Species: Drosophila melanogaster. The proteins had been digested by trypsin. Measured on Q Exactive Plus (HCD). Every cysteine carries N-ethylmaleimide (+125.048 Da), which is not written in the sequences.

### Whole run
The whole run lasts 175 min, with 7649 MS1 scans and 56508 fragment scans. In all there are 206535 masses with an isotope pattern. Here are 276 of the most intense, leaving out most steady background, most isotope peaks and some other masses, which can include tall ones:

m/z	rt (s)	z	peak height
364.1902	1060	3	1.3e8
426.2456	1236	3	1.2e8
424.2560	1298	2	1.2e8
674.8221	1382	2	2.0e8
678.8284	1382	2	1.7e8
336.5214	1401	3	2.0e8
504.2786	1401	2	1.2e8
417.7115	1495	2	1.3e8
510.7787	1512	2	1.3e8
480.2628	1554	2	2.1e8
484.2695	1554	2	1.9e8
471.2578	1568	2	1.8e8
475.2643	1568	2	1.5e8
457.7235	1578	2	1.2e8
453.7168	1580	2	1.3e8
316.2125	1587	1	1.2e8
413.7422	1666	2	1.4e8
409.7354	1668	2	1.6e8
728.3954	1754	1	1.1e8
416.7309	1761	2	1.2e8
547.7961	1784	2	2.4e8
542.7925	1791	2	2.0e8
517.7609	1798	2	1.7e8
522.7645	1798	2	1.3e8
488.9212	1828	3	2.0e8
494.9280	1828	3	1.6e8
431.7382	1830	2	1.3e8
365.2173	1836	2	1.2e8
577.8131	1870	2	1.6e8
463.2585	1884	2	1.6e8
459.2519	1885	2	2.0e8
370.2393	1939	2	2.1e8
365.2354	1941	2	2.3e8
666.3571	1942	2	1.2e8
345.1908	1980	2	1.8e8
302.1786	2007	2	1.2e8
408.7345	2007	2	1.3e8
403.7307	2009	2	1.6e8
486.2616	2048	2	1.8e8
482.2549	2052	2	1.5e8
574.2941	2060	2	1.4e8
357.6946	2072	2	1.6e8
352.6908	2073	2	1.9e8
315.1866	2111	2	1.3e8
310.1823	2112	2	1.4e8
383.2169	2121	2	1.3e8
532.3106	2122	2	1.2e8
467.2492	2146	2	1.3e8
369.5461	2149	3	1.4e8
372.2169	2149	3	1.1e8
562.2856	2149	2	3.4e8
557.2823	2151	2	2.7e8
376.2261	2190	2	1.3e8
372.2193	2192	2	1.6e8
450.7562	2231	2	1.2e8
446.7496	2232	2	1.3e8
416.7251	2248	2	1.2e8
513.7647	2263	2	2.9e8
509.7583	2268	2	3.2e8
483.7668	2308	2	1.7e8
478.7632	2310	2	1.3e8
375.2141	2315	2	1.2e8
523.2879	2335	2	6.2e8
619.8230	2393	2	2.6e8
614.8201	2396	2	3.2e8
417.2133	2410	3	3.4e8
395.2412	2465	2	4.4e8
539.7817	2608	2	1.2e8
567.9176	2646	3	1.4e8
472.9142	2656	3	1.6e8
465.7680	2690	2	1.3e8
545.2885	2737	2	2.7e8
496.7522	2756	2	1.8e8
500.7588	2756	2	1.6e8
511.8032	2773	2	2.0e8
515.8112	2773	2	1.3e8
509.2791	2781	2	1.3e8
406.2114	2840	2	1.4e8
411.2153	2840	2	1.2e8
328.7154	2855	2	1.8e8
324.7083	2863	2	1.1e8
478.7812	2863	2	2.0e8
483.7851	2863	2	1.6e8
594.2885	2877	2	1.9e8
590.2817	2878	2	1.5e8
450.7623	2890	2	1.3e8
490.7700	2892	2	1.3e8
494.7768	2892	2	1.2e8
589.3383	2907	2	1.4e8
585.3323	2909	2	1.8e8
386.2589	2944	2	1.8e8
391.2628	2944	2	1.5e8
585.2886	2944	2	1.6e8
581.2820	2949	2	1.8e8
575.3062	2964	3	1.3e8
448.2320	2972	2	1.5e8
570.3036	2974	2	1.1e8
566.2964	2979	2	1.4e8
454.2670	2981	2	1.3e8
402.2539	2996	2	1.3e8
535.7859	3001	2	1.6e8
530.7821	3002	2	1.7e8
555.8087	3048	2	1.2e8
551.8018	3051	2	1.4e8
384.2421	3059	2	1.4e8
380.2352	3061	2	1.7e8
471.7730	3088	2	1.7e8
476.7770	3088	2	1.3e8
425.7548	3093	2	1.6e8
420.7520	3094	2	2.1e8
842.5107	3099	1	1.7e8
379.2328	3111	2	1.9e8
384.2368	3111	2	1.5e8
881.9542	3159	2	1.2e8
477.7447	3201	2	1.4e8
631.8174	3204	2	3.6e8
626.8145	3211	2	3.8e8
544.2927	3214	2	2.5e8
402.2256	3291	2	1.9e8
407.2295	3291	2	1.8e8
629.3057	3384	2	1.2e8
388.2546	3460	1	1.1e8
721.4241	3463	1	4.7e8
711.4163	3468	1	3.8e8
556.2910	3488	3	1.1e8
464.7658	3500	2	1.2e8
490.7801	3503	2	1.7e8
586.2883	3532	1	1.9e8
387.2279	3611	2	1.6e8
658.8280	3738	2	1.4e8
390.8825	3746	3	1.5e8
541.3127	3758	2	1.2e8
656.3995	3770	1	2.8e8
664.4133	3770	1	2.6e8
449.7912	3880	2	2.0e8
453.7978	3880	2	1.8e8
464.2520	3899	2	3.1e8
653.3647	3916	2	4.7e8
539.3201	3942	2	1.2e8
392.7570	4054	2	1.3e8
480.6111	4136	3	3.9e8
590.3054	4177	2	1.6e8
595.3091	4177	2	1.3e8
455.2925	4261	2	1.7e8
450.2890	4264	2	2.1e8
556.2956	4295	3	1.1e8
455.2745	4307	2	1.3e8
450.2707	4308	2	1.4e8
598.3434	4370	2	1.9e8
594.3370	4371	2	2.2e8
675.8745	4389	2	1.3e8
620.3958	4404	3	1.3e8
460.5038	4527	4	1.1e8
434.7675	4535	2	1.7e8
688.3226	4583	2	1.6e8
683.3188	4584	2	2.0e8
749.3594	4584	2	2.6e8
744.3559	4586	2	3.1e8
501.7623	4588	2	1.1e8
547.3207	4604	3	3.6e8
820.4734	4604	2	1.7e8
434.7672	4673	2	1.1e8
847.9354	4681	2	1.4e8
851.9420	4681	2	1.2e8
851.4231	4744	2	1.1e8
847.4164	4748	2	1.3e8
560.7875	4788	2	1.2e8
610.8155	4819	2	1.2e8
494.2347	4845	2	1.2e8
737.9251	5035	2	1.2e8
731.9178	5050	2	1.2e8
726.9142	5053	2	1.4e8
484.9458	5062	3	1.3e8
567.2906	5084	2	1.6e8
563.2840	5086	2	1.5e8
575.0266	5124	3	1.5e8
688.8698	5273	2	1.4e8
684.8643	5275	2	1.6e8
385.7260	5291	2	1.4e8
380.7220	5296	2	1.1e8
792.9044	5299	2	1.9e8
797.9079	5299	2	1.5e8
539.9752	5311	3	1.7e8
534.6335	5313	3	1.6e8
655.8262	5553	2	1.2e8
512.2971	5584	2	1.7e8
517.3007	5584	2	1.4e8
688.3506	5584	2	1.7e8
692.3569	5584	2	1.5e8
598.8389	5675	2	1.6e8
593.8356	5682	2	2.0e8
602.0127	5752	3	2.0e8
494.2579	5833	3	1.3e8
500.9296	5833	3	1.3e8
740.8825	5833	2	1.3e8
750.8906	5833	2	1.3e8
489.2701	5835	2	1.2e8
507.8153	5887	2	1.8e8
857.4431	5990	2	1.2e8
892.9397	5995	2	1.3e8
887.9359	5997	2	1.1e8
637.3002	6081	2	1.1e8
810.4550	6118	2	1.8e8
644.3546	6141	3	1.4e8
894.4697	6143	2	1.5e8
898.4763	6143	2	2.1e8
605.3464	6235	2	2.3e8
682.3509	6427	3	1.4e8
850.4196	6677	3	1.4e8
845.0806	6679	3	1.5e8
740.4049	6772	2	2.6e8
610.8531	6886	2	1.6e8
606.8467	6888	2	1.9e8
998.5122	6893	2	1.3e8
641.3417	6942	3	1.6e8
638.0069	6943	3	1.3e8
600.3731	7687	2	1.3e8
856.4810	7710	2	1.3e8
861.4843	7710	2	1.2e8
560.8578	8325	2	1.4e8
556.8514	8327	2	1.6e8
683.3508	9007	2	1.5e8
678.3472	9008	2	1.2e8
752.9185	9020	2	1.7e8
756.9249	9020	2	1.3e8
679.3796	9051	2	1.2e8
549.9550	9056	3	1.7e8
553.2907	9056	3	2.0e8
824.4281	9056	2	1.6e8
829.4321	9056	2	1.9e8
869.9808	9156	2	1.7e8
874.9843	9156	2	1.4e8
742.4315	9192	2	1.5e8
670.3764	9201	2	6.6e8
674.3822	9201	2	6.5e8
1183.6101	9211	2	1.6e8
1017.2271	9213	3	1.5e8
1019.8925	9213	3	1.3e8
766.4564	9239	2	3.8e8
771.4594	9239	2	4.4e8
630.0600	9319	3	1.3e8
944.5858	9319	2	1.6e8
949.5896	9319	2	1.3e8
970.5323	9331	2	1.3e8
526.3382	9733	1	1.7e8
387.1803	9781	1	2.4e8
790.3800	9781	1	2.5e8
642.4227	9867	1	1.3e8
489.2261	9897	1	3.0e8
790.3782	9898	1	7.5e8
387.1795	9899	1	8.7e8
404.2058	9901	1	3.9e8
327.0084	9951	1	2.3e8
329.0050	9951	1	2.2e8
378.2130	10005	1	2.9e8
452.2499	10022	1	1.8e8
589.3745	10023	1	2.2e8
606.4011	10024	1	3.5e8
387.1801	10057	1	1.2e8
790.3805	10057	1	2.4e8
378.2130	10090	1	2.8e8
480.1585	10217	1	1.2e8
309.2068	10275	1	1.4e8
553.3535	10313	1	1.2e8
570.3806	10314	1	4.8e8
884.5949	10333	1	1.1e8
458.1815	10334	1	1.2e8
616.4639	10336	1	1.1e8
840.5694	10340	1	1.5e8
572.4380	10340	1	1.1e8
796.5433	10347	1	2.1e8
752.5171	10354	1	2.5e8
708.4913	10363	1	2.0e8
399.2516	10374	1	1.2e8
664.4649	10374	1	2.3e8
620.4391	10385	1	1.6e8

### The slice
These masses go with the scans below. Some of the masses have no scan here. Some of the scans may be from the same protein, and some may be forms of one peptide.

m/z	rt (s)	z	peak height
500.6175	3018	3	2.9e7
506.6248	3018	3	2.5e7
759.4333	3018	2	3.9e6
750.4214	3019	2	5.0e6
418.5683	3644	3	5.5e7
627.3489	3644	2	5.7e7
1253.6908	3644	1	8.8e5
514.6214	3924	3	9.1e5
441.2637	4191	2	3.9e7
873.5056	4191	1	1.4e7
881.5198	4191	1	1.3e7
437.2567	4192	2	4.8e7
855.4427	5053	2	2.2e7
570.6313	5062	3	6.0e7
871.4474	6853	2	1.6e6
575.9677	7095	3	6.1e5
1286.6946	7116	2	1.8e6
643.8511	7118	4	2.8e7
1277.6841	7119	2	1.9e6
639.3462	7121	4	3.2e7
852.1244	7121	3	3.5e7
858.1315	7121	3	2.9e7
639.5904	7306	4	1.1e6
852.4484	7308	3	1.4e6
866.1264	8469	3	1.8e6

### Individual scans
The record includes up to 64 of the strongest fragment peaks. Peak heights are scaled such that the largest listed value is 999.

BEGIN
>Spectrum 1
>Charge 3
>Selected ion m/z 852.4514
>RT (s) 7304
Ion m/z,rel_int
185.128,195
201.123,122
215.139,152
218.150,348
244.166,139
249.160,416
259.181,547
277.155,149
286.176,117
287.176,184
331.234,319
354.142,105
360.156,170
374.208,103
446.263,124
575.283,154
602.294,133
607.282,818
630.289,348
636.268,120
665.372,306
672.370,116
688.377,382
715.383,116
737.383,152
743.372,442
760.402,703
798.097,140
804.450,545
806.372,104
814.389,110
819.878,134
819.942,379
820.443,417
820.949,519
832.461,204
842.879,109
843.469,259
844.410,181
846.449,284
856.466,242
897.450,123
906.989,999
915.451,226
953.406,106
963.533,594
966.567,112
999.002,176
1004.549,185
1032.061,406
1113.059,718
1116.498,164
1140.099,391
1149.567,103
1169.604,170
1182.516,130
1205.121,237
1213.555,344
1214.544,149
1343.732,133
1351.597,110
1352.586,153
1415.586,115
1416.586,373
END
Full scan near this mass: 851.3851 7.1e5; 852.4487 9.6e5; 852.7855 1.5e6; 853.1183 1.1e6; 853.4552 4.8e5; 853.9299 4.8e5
Ions assigned: 218.150 (y2 +AK); 331.234 (y3 +I); 446.263 (y4 +N(+0.98)); 665.372 (y12 2+); 820.949 (y15 2+ +PVD); 856.466 (y16 2+ +A); 906.989 (y17 2+ +T); 963.533 (y18 2+ +L); 1032.061 (y19 2+ +H); 1140.099 (y21 2+ +SE); 760.402 (y21 3+); 798.097 (y22 3+ +I); 277.155 (b2 +YI); 630.289 (b5 +SEH); 743.372 (b6 +L); 915.451 (b8 +TA); 999.002 (b18 2+); 1113.059 (b20 2+ +IN(+0.98)); 1169.604 (b21 2+ +I); 1205.121 (b22 2+ +A); 201.123 (y2-NH3); 897.450 (b8-H2O); 249.160 (a2); 602.294 (a5); 715.383 (a6); 846.449 (parent-H2O 3+); 185.128 (int IA); 215.139 (int LT); 286.176 (int LTA); 354.142 (int SEH)
Proposed peptide: YISEHLTAPVDELGRDSLIN(+0.98)IAK (99%)

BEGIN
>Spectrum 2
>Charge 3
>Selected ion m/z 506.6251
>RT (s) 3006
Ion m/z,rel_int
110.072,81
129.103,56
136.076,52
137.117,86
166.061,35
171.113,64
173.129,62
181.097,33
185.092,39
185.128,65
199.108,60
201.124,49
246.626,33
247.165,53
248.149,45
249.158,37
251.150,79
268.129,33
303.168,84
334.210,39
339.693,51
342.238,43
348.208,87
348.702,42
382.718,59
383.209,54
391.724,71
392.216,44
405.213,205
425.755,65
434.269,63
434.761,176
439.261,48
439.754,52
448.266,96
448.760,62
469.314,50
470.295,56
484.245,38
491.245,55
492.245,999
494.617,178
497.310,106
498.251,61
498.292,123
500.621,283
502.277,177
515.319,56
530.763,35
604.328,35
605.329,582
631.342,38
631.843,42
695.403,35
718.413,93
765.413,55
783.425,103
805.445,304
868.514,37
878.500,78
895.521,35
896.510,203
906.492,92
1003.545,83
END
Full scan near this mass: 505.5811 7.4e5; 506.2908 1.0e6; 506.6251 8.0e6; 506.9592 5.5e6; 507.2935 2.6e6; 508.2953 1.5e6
Ions assigned: 185.128 (y1 +R(+10.01)); 405.213 (y3 +GY); 492.245 (y4 +S); 246.626 (y4 2+); 605.329 (y5 +I); 303.168 (y5 2+); 718.413 (y6 +I); 805.445 (y7 +S); 906.492 (y8 +T); 1003.545 (y9 +P); 502.277 (y9 2+); 695.403 (y12 2+ +K(+8.01)IH); 515.319 (b4); 247.165 (b2-H2O); 248.149 (b2-NH3); 497.310 (b4-H2O); 498.292 (b4-NH3); 249.158 (b4-H2O 2+); 348.208 (b6-H2O 2+); 348.702 (b6-NH3 2+); 783.425 (b7-NH3); 391.724 (b7-H2O 2+); 392.216 (b7-NH3 2+); 895.521 (b8-H2O); 896.510 (b8-NH3); 448.266 (b8-H2O 2+); 448.760 (b8-NH3 2+); 500.621 (parent-H2O 3+); 171.113 (int PT-CO); 173.129 (int SI-CO); 181.097 (int PT-H2O); 199.108 (int PT); 201.124 (int SI); 251.150 (int IH); 110.072 (Imm-H); 136.076 (Imm-Y)
Proposed peptide: QK(+8.01)IHPTSIISGYR(+10.01) (99%)

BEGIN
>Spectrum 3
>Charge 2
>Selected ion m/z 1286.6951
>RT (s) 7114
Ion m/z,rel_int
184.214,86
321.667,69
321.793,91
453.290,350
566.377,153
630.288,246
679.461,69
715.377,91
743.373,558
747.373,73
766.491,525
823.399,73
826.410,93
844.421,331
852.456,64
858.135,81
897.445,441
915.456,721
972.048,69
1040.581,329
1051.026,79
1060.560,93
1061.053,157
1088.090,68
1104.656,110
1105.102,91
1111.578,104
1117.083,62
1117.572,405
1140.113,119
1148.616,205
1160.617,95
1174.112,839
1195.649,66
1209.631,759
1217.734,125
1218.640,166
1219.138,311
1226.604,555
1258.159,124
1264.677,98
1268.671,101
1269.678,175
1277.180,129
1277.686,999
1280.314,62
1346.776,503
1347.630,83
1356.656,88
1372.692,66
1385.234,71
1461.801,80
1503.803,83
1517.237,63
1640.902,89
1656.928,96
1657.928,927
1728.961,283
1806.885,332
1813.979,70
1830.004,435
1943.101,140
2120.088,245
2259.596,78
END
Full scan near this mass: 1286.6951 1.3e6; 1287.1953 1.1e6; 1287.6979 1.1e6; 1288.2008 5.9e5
Against scan 1, the neutral mass is about 17.04 Da heavier. Recurring here: that scan's b5, b6 and b8. Moved by the same mass, divided by the ion's charge: that scan's y18 2+ to 972.048, y19 2+ to 1040.581, y21 2+ to 1148.616.
Ions assigned: 453.290 (y4); 566.377 (y5 +I); 679.461 (y6 +L); 766.491 (y7 +S); 1104.656 (y10 +GR(+10.01)D); 1217.734 (y11 +L); 1346.776 (y12 +E); 1461.801 (y13 +D); 1657.928 (y15 +PV); 1728.961 (y16 +A); 1830.004 (y17 +T); 1943.101 (y18 +L); 972.048 (y18 2+); 1040.581 (y19 2+ +H); 1105.102 (y20 2+ +E); 1148.616 (y21 2+ +S); 630.288 (b5); 743.373 (b6 +L); 844.421 (b7 +T); 915.456 (b8 +A); 1111.578 (b10 +PV); 1226.604 (b11 +D); 1806.885 (b16); 2120.088 (b19 +SLI); 1117.572 (b20 2+ +N); 1174.112 (b21 2+ +I); 1209.631 (b22 2+ +A); 1640.902 (y15-NH3); 1140.113 (y21-NH3 2+); 826.410 (b7-H2O); 897.445 (b8-H2O); 715.377 (a6); 1277.686 (parent-H2O 2+)
Proposed peptide: YISEHLTAPVDELGR(+10.01)DSLINIAK(+8.01) (98%)

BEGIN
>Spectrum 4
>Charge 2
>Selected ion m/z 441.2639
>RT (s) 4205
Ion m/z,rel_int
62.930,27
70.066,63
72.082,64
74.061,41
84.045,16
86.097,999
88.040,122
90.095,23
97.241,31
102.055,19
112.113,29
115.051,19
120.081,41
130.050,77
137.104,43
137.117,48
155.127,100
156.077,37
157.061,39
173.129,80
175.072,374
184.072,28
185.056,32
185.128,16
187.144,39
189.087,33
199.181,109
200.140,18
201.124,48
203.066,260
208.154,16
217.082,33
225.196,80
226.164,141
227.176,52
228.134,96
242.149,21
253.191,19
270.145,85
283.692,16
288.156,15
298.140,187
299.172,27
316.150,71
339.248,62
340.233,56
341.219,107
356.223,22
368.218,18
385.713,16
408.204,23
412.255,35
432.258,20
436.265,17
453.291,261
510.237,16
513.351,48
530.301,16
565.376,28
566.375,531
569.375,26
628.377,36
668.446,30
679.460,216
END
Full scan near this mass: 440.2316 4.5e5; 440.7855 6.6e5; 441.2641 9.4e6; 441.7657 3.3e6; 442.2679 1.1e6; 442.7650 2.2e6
Compared with scan 3, this peptide measures about 1690.86 Da lighter. Shared peaks include that scan's y4, y5 and y6.
Ions assigned: 155.127 (y1 +K(+8.01)); 226.164 (y2 +A); 339.248 (y3 +I); 453.291 (y4 +N); 566.375 (y5 +I); 283.692 (y5 2+); 679.460 (y6 +L); 340.233 (y6 2+); 203.066 (b2 +DS); 316.150 (b3 +L); 137.117 (y1-H2O); 208.154 (y2-H2O); 436.265 (y4-NH3); 185.056 (b2-H2O); 298.140 (b3-H2O); 88.040 (a1); 175.072 (a2); 288.156 (a3); 432.258 (parent-H2O 2+); 173.129 (int SL-CO); 185.128 (int IA); 199.181 (int LI-CO); 200.140 (int IN-CO); 201.124 (int SL); 227.176 (int LI); 228.134 (int IN); 299.172 (int NIA); 341.219 (int LIN); 412.255 (int INIA); 86.097 (Imm-L/I)
Proposed peptide: DSLINIAK(+8.01) (99%)

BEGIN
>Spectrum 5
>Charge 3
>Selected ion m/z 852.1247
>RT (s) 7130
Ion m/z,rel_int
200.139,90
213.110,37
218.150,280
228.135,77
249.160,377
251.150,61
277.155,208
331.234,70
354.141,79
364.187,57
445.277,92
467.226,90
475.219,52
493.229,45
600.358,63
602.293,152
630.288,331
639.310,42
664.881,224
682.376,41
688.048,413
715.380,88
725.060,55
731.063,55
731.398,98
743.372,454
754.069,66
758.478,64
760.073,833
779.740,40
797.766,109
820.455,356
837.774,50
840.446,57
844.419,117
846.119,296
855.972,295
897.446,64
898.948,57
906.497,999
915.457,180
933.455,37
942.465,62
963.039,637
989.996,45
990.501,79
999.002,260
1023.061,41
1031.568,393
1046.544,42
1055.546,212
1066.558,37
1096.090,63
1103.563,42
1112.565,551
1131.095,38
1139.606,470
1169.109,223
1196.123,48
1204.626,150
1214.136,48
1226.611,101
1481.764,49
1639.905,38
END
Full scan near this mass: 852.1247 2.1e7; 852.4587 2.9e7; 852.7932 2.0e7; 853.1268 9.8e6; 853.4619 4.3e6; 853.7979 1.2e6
Against scan 1, this peptide measures about 0.98 Da lighter. The peaks in common include scan 1's b2, b5, b6, b8, b18 2+, y2 and y3. Moved by the same mass, divided by the ion's charge: scan 1's b20 2+ to 1112.565, b21 2+ to 1169.109, b22 2+ to 1204.626, y4 to 445.277, y12 2+ to 664.881.
Ions assigned: 218.150 (y2 +AK); 331.234 (y3 +I); 445.277 (y4 +N); 758.478 (y7 +SLI); 600.358 (y11 2+); 664.881 (y12 2+ +E); 1639.905 (y15 +PVD); 820.455 (y15 2+); 855.972 (y16 2+ +A); 906.497 (y17 2+ +T); 963.039 (y18 2+ +L); 1031.568 (y19 2+ +H); 1096.090 (y20 2+ +E); 731.063 (y20 3+); 1139.606 (y21 2+ +S); 760.073 (y21 3+); 797.766 (y22 3+ +I); 277.155 (b2 +YI); 364.187 (b3 +S); 493.229 (b4 +E); 630.288 (b5 +H); 743.372 (b6 +L); 844.419 (b7 +T); 915.457 (b8 +A); 1226.611 (b11 +PVD); 898.948 (b16 2+); 942.465 (b17 2+ +S); 999.002 (b18 2+ +L); 1055.546 (b19 2+ +I); 1112.565 (b20 2+ +N); 1169.109 (b21 2+ +I); 1204.626 (b22 2+ +A); 200.139 (y2-H2O); 1023.061 (y19-NH3 2+); 1131.095 (y21-NH3 2+); 475.219 (b4-H2O); 897.446 (b8-H2O); 933.455 (b17-H2O 2+); 989.996 (b18-H2O 2+); 1046.544 (b19-H2O 2+); 1103.563 (b20-H2O 2+); 1196.123 (b22-NH3 2+); 249.160 (a2); 602.293 (a5); 715.380 (a6); 846.119 (parent-H2O 3+); 228.135 (int IN); 251.150 (int HL); 354.141 (int SEH); 467.226 (int ISEH); 731.398 (y20 3+ iso1); 990.501 (b18-H2O 2+ iso1)
Proposed peptide: YISEHLTAPVDELGRDSLINIAK (99%)

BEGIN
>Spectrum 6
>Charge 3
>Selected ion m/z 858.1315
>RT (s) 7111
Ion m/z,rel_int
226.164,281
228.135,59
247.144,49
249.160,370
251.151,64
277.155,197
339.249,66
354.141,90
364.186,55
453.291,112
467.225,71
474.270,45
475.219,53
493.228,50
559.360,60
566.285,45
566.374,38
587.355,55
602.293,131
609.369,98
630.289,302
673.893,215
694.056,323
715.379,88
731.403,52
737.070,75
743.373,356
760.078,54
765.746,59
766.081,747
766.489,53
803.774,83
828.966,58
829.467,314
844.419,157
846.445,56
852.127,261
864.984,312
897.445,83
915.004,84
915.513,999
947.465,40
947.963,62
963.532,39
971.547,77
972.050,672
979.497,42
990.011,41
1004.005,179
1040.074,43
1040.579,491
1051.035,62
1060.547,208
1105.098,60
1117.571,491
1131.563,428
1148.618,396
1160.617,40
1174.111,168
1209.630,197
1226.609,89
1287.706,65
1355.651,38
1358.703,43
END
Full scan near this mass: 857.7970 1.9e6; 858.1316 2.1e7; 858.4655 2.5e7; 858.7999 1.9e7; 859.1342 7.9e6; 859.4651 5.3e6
The same neutral mass as scan 3, at another charge and at about the same time. The peaks in common include scan 3's b22 2+, y4, y5, y7, y18 2+, y19 2+, y20 2+ and y21 2+.
Ions assigned: 226.164 (y2 +AK(+8.01)); 339.249 (y3 +I); 453.291 (y4 +N); 566.374 (y5 +I); 766.489 (y7 +SL); 609.369 (y11 2+); 673.893 (y12 2+ +E); 731.403 (y13 2+ +D); 829.467 (y15 2+ +PV); 864.984 (y16 2+ +A); 915.513 (y17 2+ +T); 972.050 (y18 2+ +L); 1040.579 (y19 2+ +H); 1105.098 (y20 2+ +E); 737.070 (y20 3+); 1148.618 (y21 2+ +S); 766.081 (y21 3+); 803.774 (y22 3+ +I); 277.155 (b2 +YI); 364.186 (b3 +S); 493.228 (b4 +E); 630.289 (b5 +H); 743.373 (b6 +L); 844.419 (b7 +T); 1226.609 (b11); 1355.651 (b12 +E); 947.465 (b17 2+); 1004.005 (b18 2+ +L); 1060.547 (b19 2+ +I); 1117.571 (b20 2+ +N); 1174.111 (b21 2+ +I); 1209.630 (b22 2+ +A); 963.532 (y18-NH3 2+); 475.219 (b4-H2O); 897.445 (b8-H2O); 249.160 (a2); 602.293 (a5); 715.379 (a6); 852.127 (parent-H2O 3+); 228.135 (int IN); 251.151 (int HL); 354.141 (int SEH); 467.225 (int ISEH); 947.963 (b17 2+ iso1)
Proposed peptide: YISEHLTAPVDELGR(+10.01)DSLINIAK(+8.01) (99%)

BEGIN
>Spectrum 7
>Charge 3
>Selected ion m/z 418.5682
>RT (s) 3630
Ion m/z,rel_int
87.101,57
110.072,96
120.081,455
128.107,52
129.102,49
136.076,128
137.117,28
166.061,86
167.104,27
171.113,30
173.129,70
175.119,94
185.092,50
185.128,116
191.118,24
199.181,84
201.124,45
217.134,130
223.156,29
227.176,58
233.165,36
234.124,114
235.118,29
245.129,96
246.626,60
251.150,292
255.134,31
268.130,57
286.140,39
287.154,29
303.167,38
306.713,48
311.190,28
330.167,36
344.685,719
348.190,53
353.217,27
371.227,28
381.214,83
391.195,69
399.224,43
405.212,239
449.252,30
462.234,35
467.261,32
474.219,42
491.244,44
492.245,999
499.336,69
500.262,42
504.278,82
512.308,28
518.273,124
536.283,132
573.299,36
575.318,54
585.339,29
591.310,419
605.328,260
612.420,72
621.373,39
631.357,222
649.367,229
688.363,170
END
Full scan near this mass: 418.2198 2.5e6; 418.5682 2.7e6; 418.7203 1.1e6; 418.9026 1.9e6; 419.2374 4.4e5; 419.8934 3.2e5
Against scan 2, the neutral mass is about 264.17 Da lighter. The peaks in common include that scan's y1, y3, y4, y4 2+, y5 and y5 2+. Shifted by that mass: that scan's b4 to 251.150 (b2 here).
Ions assigned: 185.128 (y1 +R(+10.01)); 348.190 (y2 +Y); 405.212 (y3 +G); 492.245 (y4 +S); 246.626 (y4 2+); 605.328 (y5 +I); 303.167 (y5 2+); 251.150 (b2 +IH); 449.252 (b4 +PT); 536.283 (b5 +S); 649.367 (b6 +I); 518.273 (b5-H2O); 631.357 (b6-H2O); 223.156 (a2); 621.373 (a6); 173.129 (int SI-CO); 199.181 (int II-CO); 201.124 (int SI); 227.176 (int II); 235.118 (int HP); 268.130 (int PTS-H2O); 286.140 (int PTS); 371.227 (int IISG); 399.224 (int PTSI); 512.308 (int PTSII); 110.072 (Imm-H); 136.076 (Imm-Y)
Proposed peptide: IHPTSIISGYR(+10.01) (99%)

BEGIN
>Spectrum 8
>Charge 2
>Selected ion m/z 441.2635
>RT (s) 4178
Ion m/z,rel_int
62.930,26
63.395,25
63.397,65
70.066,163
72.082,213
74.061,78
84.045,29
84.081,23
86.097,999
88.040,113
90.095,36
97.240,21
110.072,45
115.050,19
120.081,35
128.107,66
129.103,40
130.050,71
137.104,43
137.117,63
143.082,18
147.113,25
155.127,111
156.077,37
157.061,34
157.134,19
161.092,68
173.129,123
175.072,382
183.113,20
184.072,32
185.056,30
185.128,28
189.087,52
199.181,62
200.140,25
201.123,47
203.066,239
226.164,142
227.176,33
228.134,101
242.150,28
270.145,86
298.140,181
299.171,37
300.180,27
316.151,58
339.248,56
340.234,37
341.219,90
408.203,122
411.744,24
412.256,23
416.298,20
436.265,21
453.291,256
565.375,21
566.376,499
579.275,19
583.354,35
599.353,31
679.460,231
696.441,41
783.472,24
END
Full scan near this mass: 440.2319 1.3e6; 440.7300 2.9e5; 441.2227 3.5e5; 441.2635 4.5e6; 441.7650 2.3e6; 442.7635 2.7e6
The same precursor as scan 4 and at about the same time. Shared peaks include that scan's b3, y1, y2, y3, y4, y5, y6 and y6 2+.
Ions assigned: 155.127 (y1 +K(+8.01)); 226.164 (y2 +A); 339.248 (y3 +I); 453.291 (y4 +N); 566.376 (y5 +I); 679.460 (y6 +L); 340.234 (y6 2+); 203.066 (b2 +DS); 316.151 (b3 +L); 137.117 (y1-H2O); 436.265 (y4-NH3); 185.056 (b2-H2O); 298.140 (b3-H2O); 88.040 (a1); 175.072 (a2); 157.134 (int IA-CO); 173.129 (int SL-CO); 183.113 (int SL-H2O); 185.128 (int IA); 199.181 (int LI-CO); 200.140 (int IN-CO); 201.123 (int SL); 227.176 (int LI); 228.134 (int IN); 299.171 (int NIA); 341.219 (int LIN); 412.256 (int INIA); 86.097 (Imm-L/I)
Proposed peptide: DSLINIAK(+8.01) (99%)

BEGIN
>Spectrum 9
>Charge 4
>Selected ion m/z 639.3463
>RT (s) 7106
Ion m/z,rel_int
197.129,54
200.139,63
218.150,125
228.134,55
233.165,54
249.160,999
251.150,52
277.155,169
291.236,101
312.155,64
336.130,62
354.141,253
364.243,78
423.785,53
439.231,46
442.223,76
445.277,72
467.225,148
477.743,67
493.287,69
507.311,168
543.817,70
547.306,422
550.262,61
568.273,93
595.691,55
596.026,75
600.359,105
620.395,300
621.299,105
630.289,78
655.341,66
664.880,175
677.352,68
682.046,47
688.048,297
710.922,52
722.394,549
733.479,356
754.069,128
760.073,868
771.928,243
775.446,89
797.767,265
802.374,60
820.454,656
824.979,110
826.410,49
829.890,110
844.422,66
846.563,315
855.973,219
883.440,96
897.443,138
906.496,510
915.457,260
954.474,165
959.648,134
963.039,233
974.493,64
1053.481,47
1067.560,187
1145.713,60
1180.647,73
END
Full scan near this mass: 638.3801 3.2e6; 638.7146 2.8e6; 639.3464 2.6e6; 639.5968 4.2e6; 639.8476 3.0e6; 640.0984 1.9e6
The same neutral mass as scan 5, at another charge and at about the same time. Recurring here: that scan's y11 2+, y12 2+, y15 2+, y16 2+, y17 2+, y18 2+, y21 3+ and y22 3+.
Ions assigned: 218.150 (y2 +AK); 445.277 (y4 +NI); 543.817 (y10 2+); 600.359 (y11 2+ +L); 664.880 (y12 2+ +E); 722.394 (y13 2+ +D); 771.928 (y14 2+ +V); 820.454 (y15 2+ +P); 547.306 (y15 3+); 855.973 (y16 2+ +A); 906.496 (y17 2+ +T); 963.039 (y18 2+ +L); 688.048 (y19 3+ +H); 760.073 (y21 3+ +SE); 797.767 (y22 3+ +I); 277.155 (b2 +YI); 630.289 (b5 +SEH); 844.422 (b7 +LT); 915.457 (b8 +A); 200.139 (y2-H2O); 826.410 (b7-H2O); 897.443 (b8-H2O); 249.160 (a2); 197.129 (int PV); 228.134 (int IN); 251.150 (int HL); 312.155 (int PVD); 336.130 (int SEH-H2O); 354.141 (int SEH); 467.225 (int ISEH)
Proposed peptide: YISEHLTAPVDELGRDSLINIAK (99%)

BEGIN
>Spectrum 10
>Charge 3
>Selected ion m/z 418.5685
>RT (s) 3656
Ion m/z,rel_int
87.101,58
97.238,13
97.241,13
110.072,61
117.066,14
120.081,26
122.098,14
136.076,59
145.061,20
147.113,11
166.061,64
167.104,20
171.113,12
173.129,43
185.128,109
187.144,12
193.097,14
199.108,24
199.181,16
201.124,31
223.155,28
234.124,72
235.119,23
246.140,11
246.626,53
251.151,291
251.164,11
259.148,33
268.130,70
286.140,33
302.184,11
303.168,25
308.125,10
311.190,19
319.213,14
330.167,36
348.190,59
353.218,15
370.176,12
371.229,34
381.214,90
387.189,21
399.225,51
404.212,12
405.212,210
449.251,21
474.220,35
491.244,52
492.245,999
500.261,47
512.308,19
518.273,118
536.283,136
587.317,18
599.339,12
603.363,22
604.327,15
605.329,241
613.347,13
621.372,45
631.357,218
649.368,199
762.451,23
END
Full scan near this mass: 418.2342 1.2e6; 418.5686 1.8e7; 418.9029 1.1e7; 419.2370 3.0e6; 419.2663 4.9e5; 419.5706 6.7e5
Same precursor as scan 7 and at about the same time. Recurring here: scan 7's b6, y1, y2, y3, y4, y4 2+, y5 and y5 2+.
Ions assigned: 185.128 (y1 +R(+10.01)); 348.190 (y2 +Y); 405.212 (y3 +G); 492.245 (y4 +S); 246.626 (y4 2+); 605.329 (y5 +I); 303.168 (y5 2+); 251.151 (b2 +IH); 449.251 (b4 +PT); 536.283 (b5 +S); 649.368 (b6 +I); 762.451 (b7 +I); 587.317 (y5-H2O); 518.273 (b5-H2O); 631.357 (b6-H2O); 223.155 (a2); 621.372 (a6); 117.066 (int SG-CO); 145.061 (int SG); 171.113 (int PT-CO); 173.129 (int SI-CO); 199.108 (int PT); 201.124 (int SI); 235.119 (int HP); 268.130 (int PTS-H2O); 286.140 (int PTS); 308.125 (int SGY); 371.229 (int IISG); 399.225 (int PTSI); 512.308 (int PTSII); 599.339 (int PTSIIS); 110.072 (Imm-H); 136.076 (Imm-Y)
Proposed peptide: IHPTSIISGYR(+10.01) (99%)

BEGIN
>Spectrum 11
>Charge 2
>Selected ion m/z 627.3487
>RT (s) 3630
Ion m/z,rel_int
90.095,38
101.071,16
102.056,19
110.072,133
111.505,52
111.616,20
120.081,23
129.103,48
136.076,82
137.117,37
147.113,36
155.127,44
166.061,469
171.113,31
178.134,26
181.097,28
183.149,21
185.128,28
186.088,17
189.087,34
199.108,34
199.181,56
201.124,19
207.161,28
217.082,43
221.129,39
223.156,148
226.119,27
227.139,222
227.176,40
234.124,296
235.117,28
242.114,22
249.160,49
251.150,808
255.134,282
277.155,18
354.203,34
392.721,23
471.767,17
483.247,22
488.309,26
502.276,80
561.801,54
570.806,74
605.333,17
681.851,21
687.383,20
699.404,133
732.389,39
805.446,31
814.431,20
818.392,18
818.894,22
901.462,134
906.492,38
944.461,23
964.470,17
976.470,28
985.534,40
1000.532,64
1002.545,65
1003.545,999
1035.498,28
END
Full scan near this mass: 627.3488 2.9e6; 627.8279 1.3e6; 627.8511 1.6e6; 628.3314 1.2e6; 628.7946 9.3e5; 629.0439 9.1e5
Same neutral mass as scan 7, at another charge and at about the same time. Recurring here: that scan's b2, y1 and y5.
Ions assigned: 185.128 (y1 +R(+10.01)); 605.333 (y5); 805.446 (y7 +SI); 1003.545 (y9 +PT); 502.276 (y9 2+); 570.806 (y10 2+ +H); 251.150 (b2 +IH); 985.534 (y9-H2O); 561.801 (y10-H2O 2+); 223.156 (a2); 171.113 (int PT-CO); 181.097 (int PT-H2O); 189.087 (int TS); 199.108 (int PT); 199.181 (int II-CO); 201.124 (int SI); 227.176 (int II); 235.117 (int HP); 110.072 (Imm-H); 136.076 (Imm-Y)
Proposed peptide: IHPTSIISGYR(+10.01) (99%)

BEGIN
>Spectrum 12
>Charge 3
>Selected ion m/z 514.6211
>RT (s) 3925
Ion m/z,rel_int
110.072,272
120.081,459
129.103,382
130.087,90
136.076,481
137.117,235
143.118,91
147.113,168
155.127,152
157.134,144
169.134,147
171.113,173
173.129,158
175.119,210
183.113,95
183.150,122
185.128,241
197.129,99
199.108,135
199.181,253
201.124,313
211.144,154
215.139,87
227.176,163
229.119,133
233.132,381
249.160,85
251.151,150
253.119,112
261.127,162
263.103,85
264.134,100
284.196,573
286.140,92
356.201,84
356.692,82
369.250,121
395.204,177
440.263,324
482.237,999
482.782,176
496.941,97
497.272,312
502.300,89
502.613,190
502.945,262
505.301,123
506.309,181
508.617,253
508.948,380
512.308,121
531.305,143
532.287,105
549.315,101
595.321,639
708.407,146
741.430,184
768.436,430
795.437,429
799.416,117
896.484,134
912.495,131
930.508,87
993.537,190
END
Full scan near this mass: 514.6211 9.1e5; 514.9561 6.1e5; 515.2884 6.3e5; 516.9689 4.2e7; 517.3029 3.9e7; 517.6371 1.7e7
Ions assigned: 175.119 (y1 +R); 395.204 (y3 +GY); 482.237 (y4 +S); 595.321 (y5 +I); 708.407 (y6 +I); 795.437 (y7 +S); 896.484 (y8 +T); 993.537 (y9 +P); 497.272 (y9 2+); 549.315 (b4); 531.305 (b4-H2O); 532.287 (b4-NH3); 930.508 (b8-NH3); 508.617 (parent-H2O 3+); 508.948 (parent-NH3 3+); 286.140 (int PTS); 512.308 (int PTSII); 110.072 (Imm-H); 136.076 (Imm-Y)
Proposed peptide: (+42.01)-QKIHPTSIISGYR (25%)

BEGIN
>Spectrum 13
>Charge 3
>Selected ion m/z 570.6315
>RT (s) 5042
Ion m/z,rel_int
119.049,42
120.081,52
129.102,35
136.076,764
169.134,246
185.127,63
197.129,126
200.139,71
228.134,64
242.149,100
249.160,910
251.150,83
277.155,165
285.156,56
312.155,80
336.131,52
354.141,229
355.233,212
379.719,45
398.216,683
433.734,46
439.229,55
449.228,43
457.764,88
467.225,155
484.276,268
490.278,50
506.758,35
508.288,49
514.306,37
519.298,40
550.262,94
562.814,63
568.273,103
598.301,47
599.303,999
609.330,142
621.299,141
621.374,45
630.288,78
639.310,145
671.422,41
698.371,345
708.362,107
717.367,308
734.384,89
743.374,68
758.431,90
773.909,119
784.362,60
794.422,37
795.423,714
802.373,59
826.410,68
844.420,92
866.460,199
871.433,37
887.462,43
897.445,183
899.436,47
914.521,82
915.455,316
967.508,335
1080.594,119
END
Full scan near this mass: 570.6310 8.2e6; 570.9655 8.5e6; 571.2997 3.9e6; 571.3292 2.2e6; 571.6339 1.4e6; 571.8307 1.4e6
Relative to scan 5, the neutral mass is about 844.48 Da lighter. The peaks in common include scan 5's b2, b5, b6, b7 and b8. Moved by the same mass, divided by the ion's charge: that scan's y15 to 795.423 (y7 here), y15 2+ to 398.216 (y7 2+ here), y16 2+ to 433.734 (y8 2+ here), y19 2+ to 609.330 (y11 2+ here), y21 2+ to 717.367 (y13 2+ here).
Ions assigned: 185.127 (y1 +R(+10.01)); 242.149 (y2 +G); 355.233 (y3 +L); 484.276 (y4 +E); 599.303 (y5 +D); 698.371 (y6 +V); 795.423 (y7 +P); 398.216 (y7 2+); 866.460 (y8 +A); 433.734 (y8 2+); 967.508 (y9 +T); 1080.594 (y10 +L); 609.330 (y11 2+ +H); 717.367 (y13 2+ +SE); 773.909 (y14 2+ +I); 277.155 (b2 +YI); 630.288 (b5 +SEH); 743.374 (b6 +L); 844.420 (b7 +T); 915.455 (b8 +A); 506.758 (b9 2+ +P); 708.362 (y13-H2O 2+); 826.410 (b7-H2O); 897.445 (b8-H2O); 449.228 (b8-H2O 2+); 249.160 (a2); 887.462 (a8); 169.134 (int PV-CO); 197.129 (int PV); 251.150 (int HL); 312.155 (int PVD); 336.131 (int SEH-H2O); 354.141 (int SEH); 467.225 (int ISEH); 136.076 (Imm-Y)
Proposed peptide: YISEHLTAPVDELGR(+10.01) (99%)

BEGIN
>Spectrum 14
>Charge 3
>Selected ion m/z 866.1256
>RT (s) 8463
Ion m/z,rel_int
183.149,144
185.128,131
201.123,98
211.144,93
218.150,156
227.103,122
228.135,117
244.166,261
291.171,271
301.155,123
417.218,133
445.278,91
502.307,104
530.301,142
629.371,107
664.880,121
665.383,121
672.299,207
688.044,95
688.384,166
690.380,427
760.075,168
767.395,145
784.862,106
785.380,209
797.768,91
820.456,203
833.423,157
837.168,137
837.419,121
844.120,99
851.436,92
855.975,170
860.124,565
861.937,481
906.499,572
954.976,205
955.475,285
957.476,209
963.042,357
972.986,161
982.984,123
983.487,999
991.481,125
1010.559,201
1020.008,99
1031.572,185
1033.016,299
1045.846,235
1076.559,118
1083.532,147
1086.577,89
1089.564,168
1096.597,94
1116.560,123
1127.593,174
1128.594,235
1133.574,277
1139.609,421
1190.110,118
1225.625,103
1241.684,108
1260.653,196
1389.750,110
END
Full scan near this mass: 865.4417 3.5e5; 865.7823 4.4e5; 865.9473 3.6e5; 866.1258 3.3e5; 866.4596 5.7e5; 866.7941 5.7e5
Relative to scan 9, the neutral mass is about 42.00 Da heavier. Shared peaks include scan 9's y4, y12 2+, y15 2+, y16 2+, y17 2+, y18 2+, y21 3+ and y22 3+. Moved by the same mass: that scan's b5 to 672.299, b8 to 957.476.
Ions assigned: 218.150 (y2 +AK); 445.278 (y4 +NI); 664.880 (y12 2+); 820.456 (y15 2+ +PVD); 855.975 (y16 2+ +A); 906.499 (y17 2+ +T); 963.042 (y18 2+ +L); 1031.572 (y19 2+ +H); 1139.609 (y21 2+ +SE); 760.075 (y21 3+); 797.768 (y22 3+ +I); 672.299 (b5); 785.380 (b6 +L); 957.476 (b8 +TA); 1020.008 (b18 2+); 1076.559 (b19 2+ +I); 1133.574 (b20 2+ +N); 1190.110 (b21 2+ +I); 1225.625 (b22 2+ +A); 201.123 (y2-NH3); 301.155 (b2-H2O); 291.171 (a2); 860.124 (parent-H2O 3+); 665.383 (y12 2+ iso1)
Proposed peptide: (+42.01)-YISEHLTAPVDELGRDSLINIAK (50%)

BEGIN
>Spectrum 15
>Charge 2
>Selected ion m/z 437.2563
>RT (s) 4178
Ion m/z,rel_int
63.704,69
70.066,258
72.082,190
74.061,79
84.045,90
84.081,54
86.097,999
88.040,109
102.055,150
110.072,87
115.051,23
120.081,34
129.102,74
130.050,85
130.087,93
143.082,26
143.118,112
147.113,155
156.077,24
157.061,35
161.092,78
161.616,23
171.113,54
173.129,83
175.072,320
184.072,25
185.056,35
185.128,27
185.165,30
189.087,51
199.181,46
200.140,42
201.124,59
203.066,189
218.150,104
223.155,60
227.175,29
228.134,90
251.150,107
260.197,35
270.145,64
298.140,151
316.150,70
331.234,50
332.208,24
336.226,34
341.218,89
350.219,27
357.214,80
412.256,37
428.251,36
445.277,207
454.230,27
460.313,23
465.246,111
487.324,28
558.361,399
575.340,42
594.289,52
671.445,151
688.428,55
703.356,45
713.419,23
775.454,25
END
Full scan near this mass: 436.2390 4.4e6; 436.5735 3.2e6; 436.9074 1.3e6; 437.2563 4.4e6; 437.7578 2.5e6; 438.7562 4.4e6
Relative to scan 8, the neutral mass is about 8.01 Da lighter. Recurring here: that scan's b2 and b3. Moved by the same mass: scan 8's y1 to 147.113, y2 to 218.150, y3 to 331.234, y4 to 445.277, y5 to 558.361.
Ions assigned: 147.113 (y1 +K); 218.150 (y2 +A); 331.234 (y3 +I); 445.277 (y4 +N); 558.361 (y5 +I); 671.445 (y6 +L); 336.226 (y6 2+); 203.066 (b2 +DS); 316.150 (b3 +L); 129.102 (y1-H2O); 130.087 (y1-NH3); 200.140 (y2-H2O); 201.124 (y2-NH3); 185.056 (b2-H2O); 298.140 (b3-H2O); 88.040 (a1); 175.072 (a2); 428.251 (parent-H2O 2+); 185.128 (int IA); 199.181 (int LI-CO); 227.175 (int LI); 228.134 (int IN); 341.218 (int LIN); 412.256 (int INIA); 84.081 (Imm-K-NH3); 86.097 (Imm-L/I)
Proposed peptide: DSLINIAK (99%)

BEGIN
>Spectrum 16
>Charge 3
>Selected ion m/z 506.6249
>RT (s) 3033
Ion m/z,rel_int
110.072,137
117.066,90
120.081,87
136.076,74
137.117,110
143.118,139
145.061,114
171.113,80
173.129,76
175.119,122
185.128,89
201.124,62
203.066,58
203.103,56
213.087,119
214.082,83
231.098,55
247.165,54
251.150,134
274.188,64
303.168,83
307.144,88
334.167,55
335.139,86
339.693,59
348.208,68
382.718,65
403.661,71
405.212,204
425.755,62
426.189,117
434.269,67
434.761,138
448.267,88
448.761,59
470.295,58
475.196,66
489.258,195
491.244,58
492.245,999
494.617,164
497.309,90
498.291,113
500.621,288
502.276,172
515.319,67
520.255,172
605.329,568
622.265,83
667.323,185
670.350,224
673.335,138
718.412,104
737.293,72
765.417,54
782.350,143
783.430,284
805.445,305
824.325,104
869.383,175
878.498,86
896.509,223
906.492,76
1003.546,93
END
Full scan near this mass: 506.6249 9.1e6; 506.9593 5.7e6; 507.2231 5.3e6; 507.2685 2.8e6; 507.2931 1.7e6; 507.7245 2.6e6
The same precursor as scan 2 and at about the same time. Recurring here: that scan's y4, y5, y5 2+, y6, y7, y8, y9 and y9 2+.
Ions assigned: 185.128 (y1 +R(+10.01)); 405.212 (y3 +GY); 492.245 (y4 +S); 605.329 (y5 +I); 303.168 (y5 2+); 718.412 (y6 +I); 805.445 (y7 +S); 906.492 (y8 +T); 1003.546 (y9 +P); 502.276 (y9 2+); 515.319 (b4); 247.165 (b2-H2O); 497.309 (b4-H2O); 498.291 (b4-NH3); 348.208 (b6-H2O 2+); 783.430 (b7-NH3); 896.509 (b8-NH3); 448.267 (b8-H2O 2+); 448.761 (b8-NH3 2+); 500.621 (parent-H2O 3+); 117.066 (int SG-CO); 145.061 (int SG); 173.129 (int SI-CO); 201.124 (int SI); 251.150 (int IH); 110.072 (Imm-H); 136.076 (Imm-Y)
Proposed peptide: QK(+8.01)IHPTSIISGYR(+10.01) (99%)

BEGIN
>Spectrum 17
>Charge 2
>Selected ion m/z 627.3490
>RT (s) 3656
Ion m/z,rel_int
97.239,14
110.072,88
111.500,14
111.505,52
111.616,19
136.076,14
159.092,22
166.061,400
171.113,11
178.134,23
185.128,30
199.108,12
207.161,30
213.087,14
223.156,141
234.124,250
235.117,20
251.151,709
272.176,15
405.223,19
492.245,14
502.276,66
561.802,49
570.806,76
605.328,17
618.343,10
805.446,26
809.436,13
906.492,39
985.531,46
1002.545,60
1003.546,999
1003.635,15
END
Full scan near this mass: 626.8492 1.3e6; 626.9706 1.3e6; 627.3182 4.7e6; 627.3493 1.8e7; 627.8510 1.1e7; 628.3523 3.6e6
Same neutral mass as scan 10, at another charge and at about the same time. Shared peaks include that scan's b2, y1, y4 and y5.
Ions assigned: 185.128 (y1 +R(+10.01)); 492.245 (y4 +SGY); 605.328 (y5 +I); 805.446 (y7 +SI); 1003.546 (y9 +PT); 502.276 (y9 2+); 570.806 (y10 2+ +H); 251.151 (b2 +IH); 985.531 (y9-H2O); 561.802 (y10-H2O 2+); 223.156 (a2); 618.343 (parent-H2O 2+); 171.113 (int PT-CO); 199.108 (int PT); 235.117 (int HP); 110.072 (Imm-H); 136.076 (Imm-Y)
Proposed peptide: IHPTSIISGYR(+10.01) (99%)

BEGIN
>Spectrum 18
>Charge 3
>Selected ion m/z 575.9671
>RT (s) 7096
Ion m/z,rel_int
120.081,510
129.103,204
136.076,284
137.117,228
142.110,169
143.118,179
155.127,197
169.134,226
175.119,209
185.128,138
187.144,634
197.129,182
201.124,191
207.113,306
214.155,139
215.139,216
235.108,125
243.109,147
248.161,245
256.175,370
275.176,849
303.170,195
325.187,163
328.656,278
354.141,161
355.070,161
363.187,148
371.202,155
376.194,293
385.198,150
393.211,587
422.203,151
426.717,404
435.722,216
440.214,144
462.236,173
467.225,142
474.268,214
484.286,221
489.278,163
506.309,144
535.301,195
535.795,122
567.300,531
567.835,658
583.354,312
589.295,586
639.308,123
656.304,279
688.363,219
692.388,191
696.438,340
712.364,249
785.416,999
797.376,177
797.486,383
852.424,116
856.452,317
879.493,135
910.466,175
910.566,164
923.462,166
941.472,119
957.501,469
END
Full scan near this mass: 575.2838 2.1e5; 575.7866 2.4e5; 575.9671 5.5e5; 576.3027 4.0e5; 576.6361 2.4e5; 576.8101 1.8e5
Ions assigned: 175.119 (y1 +R); 474.268 (y4 +ELG); 589.295 (y5 +D); 688.363 (y6 +V); 785.416 (y7 +P); 393.211 (y7 2+); 856.452 (y8 +A); 957.501 (y9 +T); 535.795 (y10 2+ +L); 712.364 (y13 2+ +SEH); 303.170 (b2 +(+26.02)-YI); 656.304 (b5 +SEH); 328.656 (b5 2+); 385.198 (b6 2+ +L); 435.722 (b7 2+ +T); 941.472 (b8 +A); 376.194 (b6-H2O 2+); 852.424 (b7-H2O); 426.717 (b7-H2O 2+); 923.462 (b8-H2O); 462.236 (b8-H2O 2+); 275.176 (a2); 169.134 (int PV-CO); 187.144 (int LT-CO); 197.129 (int PV); 201.124 (int IS); 215.139 (int LT); 354.141 (int SEH); 467.225 (int ISEH); 136.076 (Imm-Y)
Proposed peptide: (+26.02)-YISEHLTAPVDELGR (65%)

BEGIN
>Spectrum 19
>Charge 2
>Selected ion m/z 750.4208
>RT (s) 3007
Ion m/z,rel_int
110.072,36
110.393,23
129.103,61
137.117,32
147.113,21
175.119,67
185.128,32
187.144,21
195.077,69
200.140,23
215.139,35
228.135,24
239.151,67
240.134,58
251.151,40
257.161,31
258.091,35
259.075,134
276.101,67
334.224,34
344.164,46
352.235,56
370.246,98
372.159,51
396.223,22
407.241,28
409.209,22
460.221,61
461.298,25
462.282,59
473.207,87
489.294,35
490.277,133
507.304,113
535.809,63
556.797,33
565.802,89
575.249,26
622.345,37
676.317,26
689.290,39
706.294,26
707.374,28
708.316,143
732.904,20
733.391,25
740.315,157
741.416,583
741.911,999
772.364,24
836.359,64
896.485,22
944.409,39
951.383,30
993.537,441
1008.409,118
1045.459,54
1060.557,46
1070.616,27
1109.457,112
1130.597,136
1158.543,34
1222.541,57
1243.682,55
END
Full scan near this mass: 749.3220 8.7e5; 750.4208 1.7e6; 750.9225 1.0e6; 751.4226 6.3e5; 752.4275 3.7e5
Ions assigned: 175.119 (y1 +R); 896.485 (y8); 993.537 (y9 +P); 1130.597 (y10 +H); 565.802 (y10 2+); 1243.682 (y11 +I); 622.345 (y11 2+); 257.161 (b2 +QK); 370.246 (b3 +I); 507.304 (b4 +H); 556.797 (y10-H2O 2+); 239.151 (b2-H2O); 240.134 (b2-NH3); 352.235 (b3-H2O); 489.294 (b4-H2O); 490.277 (b4-NH3); 741.416 (parent-H2O 2+); 741.911 (parent-NH3 2+); 251.151 (int IH); 110.072 (Imm-H)
Proposed peptide: QKIHPTSIISGYR (90%)

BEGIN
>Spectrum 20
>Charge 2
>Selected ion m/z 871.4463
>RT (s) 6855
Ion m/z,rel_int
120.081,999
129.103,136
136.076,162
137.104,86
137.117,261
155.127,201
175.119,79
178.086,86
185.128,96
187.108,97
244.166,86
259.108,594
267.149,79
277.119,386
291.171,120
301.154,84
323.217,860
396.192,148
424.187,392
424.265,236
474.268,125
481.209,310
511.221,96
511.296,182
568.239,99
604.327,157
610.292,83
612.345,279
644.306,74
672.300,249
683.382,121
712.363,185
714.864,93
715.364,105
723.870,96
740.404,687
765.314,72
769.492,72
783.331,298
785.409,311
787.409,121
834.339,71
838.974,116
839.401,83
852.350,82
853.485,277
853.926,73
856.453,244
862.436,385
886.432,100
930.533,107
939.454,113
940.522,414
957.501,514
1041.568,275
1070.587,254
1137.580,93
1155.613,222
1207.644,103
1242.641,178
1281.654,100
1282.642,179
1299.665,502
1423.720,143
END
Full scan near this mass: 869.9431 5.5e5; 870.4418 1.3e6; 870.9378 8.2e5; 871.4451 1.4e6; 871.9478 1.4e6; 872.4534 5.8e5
Ions assigned: 175.119 (y1 +R); 474.268 (y4 +ELG); 785.409 (y7 +PVD); 856.453 (y8 +A); 957.501 (y9 +T); 1070.587 (y10 +L); 1207.644 (y11 +H); 604.327 (y11 2+); 1423.720 (y13 +SE); 712.363 (y13 2+); 672.300 (b5); 886.432 (b7 +LT); 301.154 (b2-H2O); 939.454 (b8-H2O); 178.086 (a1); 291.171 (a2); 644.306 (a5); 862.436 (parent-H2O 2+); 136.076 (Imm-Y)
Proposed peptide: (+42.01)-YISEHLTAPVDELGR (75%)

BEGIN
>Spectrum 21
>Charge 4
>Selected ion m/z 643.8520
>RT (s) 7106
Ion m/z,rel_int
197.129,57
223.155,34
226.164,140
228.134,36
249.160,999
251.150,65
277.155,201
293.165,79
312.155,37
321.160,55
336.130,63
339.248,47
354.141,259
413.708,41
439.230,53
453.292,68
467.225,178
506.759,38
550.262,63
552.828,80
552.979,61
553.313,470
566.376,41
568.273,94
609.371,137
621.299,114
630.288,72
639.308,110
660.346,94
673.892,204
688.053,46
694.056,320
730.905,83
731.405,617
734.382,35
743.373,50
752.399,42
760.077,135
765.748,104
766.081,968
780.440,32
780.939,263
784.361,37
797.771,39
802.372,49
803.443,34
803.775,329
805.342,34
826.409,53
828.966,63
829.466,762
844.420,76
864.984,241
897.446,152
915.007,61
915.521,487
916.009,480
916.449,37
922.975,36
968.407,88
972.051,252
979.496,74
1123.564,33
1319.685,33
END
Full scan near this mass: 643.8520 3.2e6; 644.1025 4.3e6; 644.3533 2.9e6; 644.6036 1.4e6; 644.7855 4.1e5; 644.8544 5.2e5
Same neutral mass as scan 3, in a different charge state and at about the same time. Recurring here: scan 3's b5, b6, b7, y4, y5 and y18 2+.
Ions assigned: 226.164 (y2 +AK(+8.01)); 339.248 (y3 +I); 453.292 (y4 +N); 566.376 (y5 +I); 552.828 (y10 2+); 609.371 (y11 2+ +L); 673.892 (y12 2+ +E); 731.405 (y13 2+ +D); 780.939 (y14 2+ +V); 829.466 (y15 2+ +P); 553.313 (y15 3+); 864.984 (y16 2+ +A); 972.051 (y18 2+ +LT); 694.056 (y19 3+ +H); 766.081 (y21 3+ +SE); 803.775 (y22 3+ +I); 277.155 (b2 +YI); 630.288 (b5 +SEH); 743.373 (b6 +L); 844.420 (b7 +T); 506.759 (b9 2+ +AP); 826.409 (b7-H2O); 413.708 (b7-H2O 2+); 897.446 (b8-H2O); 249.160 (a2); 197.129 (int PV); 223.155 (int HL-CO); 228.134 (int IN); 251.150 (int HL); 312.155 (int PVD); 336.130 (int SEH-H2O); 354.141 (int SEH); 467.225 (int ISEH)
Proposed peptide: YISEHLTAPVDELGR(+10.01)DSLINIAK(+8.01) (99%)

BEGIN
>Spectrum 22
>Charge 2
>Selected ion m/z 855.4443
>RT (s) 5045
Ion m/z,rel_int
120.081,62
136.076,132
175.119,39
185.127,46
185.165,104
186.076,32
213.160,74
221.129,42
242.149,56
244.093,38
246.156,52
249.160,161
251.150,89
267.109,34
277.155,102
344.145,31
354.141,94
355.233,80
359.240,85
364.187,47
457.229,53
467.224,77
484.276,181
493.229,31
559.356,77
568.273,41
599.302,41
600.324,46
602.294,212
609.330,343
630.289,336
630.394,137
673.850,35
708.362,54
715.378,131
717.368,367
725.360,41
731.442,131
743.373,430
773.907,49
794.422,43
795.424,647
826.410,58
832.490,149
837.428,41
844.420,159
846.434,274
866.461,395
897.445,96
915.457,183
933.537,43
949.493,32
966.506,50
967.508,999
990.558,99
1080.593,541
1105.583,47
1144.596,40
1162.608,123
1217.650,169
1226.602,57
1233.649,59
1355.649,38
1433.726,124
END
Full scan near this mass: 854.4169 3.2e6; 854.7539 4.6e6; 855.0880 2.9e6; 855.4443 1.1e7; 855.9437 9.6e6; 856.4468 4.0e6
The same neutral mass as scan 13, in a different charge state and at about the same time. The peaks in common include scan 13's y5, y7, y8, y9, y10, y11 2+, y13 2+ and y14 2+.
Ions assigned: 185.127 (y1 +R(+10.01)); 242.149 (y2 +G); 355.233 (y3 +L); 484.276 (y4 +E); 599.302 (y5 +D); 795.424 (y7 +PV); 866.461 (y8 +A); 967.508 (y9 +T); 1080.593 (y10 +L); 1217.650 (y11 +H); 609.330 (y11 2+); 673.850 (y12 2+ +E); 1433.726 (y13 +S); 717.368 (y13 2+); 773.907 (y14 2+ +I); 277.155 (b2 +YI); 364.187 (b3 +S); 493.229 (b4 +E); 630.289 (b5 +H); 743.373 (b6 +L); 844.420 (b7 +T); 915.457 (b8 +A); 1226.602 (b11 +PVD); 1355.649 (b12 +E); 949.493 (y9-H2O); 600.324 (y11-H2O 2+); 708.362 (y13-H2O 2+); 725.360 (b6-H2O); 826.410 (b7-H2O); 897.445 (b8-H2O); 249.160 (a2); 602.294 (a5); 715.378 (a6); 846.434 (parent-H2O 2+); 251.150 (int HL); 267.109 (int EH); 344.145 (int VDE); 354.141 (int SEH); 457.229 (int VDEL); 467.224 (int ISEH); 136.076 (Imm-Y)
Proposed peptide: YISEHLTAPVDELGR(+10.01) (99%)

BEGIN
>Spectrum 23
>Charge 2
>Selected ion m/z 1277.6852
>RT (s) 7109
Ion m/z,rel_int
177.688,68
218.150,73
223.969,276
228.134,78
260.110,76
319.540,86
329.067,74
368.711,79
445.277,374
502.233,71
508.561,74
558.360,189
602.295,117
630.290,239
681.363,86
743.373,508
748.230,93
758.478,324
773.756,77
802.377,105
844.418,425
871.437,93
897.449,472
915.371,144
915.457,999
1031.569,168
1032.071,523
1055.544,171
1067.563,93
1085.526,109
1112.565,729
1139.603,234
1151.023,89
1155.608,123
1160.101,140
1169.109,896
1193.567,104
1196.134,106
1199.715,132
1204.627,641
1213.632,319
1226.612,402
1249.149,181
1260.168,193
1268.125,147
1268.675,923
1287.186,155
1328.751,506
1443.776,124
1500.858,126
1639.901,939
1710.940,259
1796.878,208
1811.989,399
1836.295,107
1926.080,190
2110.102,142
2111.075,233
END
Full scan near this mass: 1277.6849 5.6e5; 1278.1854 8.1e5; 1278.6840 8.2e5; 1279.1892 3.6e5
Same neutral mass as scan 9, at another charge and at about the same time. Shared peaks include scan 9's b5, b7, b8, y2 and y4.
Ions assigned: 218.150 (y2 +AK); 445.277 (y4 +NI); 558.360 (y5 +I); 758.478 (y7 +SL); 1199.715 (y11); 1328.751 (y12 +E); 1443.776 (y13 +D); 1639.901 (y15 +PV); 1710.940 (y16 +A); 1811.989 (y17 +T); 1031.569 (y19 2+ +HL); 1139.603 (y21 2+ +SE); 630.290 (b5); 743.373 (b6 +L); 844.418 (b7 +T); 915.457 (b8 +A); 1226.612 (b11 +PVD); 1796.878 (b16); 2110.102 (b19 +SLI); 1055.544 (b19 2+); 1112.565 (b20 2+ +N); 1169.109 (b21 2+ +I); 1204.627 (b22 2+ +A); 897.449 (b8-H2O); 1160.101 (b21-H2O 2+); 602.295 (a5); 1268.675 (parent-H2O 2+); 228.134 (int IN)
Proposed peptide: YISEHLTAPVDELGRDSLINIAK (99%)

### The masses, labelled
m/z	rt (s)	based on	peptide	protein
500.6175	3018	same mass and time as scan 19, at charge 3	QKIHPTSIISGYR	CCT1
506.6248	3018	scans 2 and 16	QK(+8.01)IHPTSIISGYR(+10.01)	CCT1
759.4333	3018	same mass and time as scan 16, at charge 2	QK(+8.01)IHPTSIISGYR(+10.01)	CCT1
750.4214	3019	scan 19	QKIHPTSIISGYR	CCT1
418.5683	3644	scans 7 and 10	IHPTSIISGYR(+10.01)	CCT1
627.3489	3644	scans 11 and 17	IHPTSIISGYR(+10.01)	CCT1
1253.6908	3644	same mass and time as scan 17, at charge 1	IHPTSIISGYR(+10.01)	CCT1
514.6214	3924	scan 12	(+42.01)-QKIHPTSIISGYR (only a guess)	CCT1, if the peptide is right
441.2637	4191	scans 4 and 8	DSLINIAK(+8.01)	CCT1
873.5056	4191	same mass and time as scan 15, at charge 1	DSLINIAK	CCT1
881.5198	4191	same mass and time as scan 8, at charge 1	DSLINIAK(+8.01)	CCT1
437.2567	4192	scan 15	DSLINIAK	CCT1
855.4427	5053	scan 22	YISEHLTAPVDELGR(+10.01)	CCT1
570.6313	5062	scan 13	YISEHLTAPVDELGR(+10.01)	CCT1
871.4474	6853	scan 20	(+42.01)-YISEHLTAPVDELGR (uncertain)	CCT1, if the peptide is right
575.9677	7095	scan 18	(+26.02)-YISEHLTAPVDELGR (uncertain)	CCT1, if the peptide is right
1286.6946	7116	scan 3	YISEHLTAPVDELGR(+10.01)DSLINIAK(+8.01)	CCT1
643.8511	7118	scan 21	YISEHLTAPVDELGR(+10.01)DSLINIAK(+8.01)	CCT1
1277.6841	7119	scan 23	YISEHLTAPVDELGRDSLINIAK	CCT1
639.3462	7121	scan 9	YISEHLTAPVDELGRDSLINIAK	CCT1
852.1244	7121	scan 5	YISEHLTAPVDELGRDSLINIAK	CCT1
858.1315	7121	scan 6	YISEHLTAPVDELGR(+10.01)DSLINIAK(+8.01)	CCT1
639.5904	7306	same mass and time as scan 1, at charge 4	YISEHLTAPVDELGRDSLIN(+0.98)IAK	CCT1
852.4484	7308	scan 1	YISEHLTAPVDELGRDSLIN(+0.98)IAK	CCT1
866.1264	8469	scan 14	(+42.01)-YISEHLTAPVDELGRDSLINIAK (uncertain)	CCT1, if the peptide is right

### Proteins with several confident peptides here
- Scans 1, 2, 3, 4, 5, 6, 7, 8, 9, 10, 11, 13, 15, 16, 17, 19, 21, 22 and 23: 5 peptides of T-complex protein 1 subunit alpha (CCT1, P12613). These scans cover residues 113-125 and 134-156 of its 557 residues. Scans 12, 14, 18 and 20 may belong here too.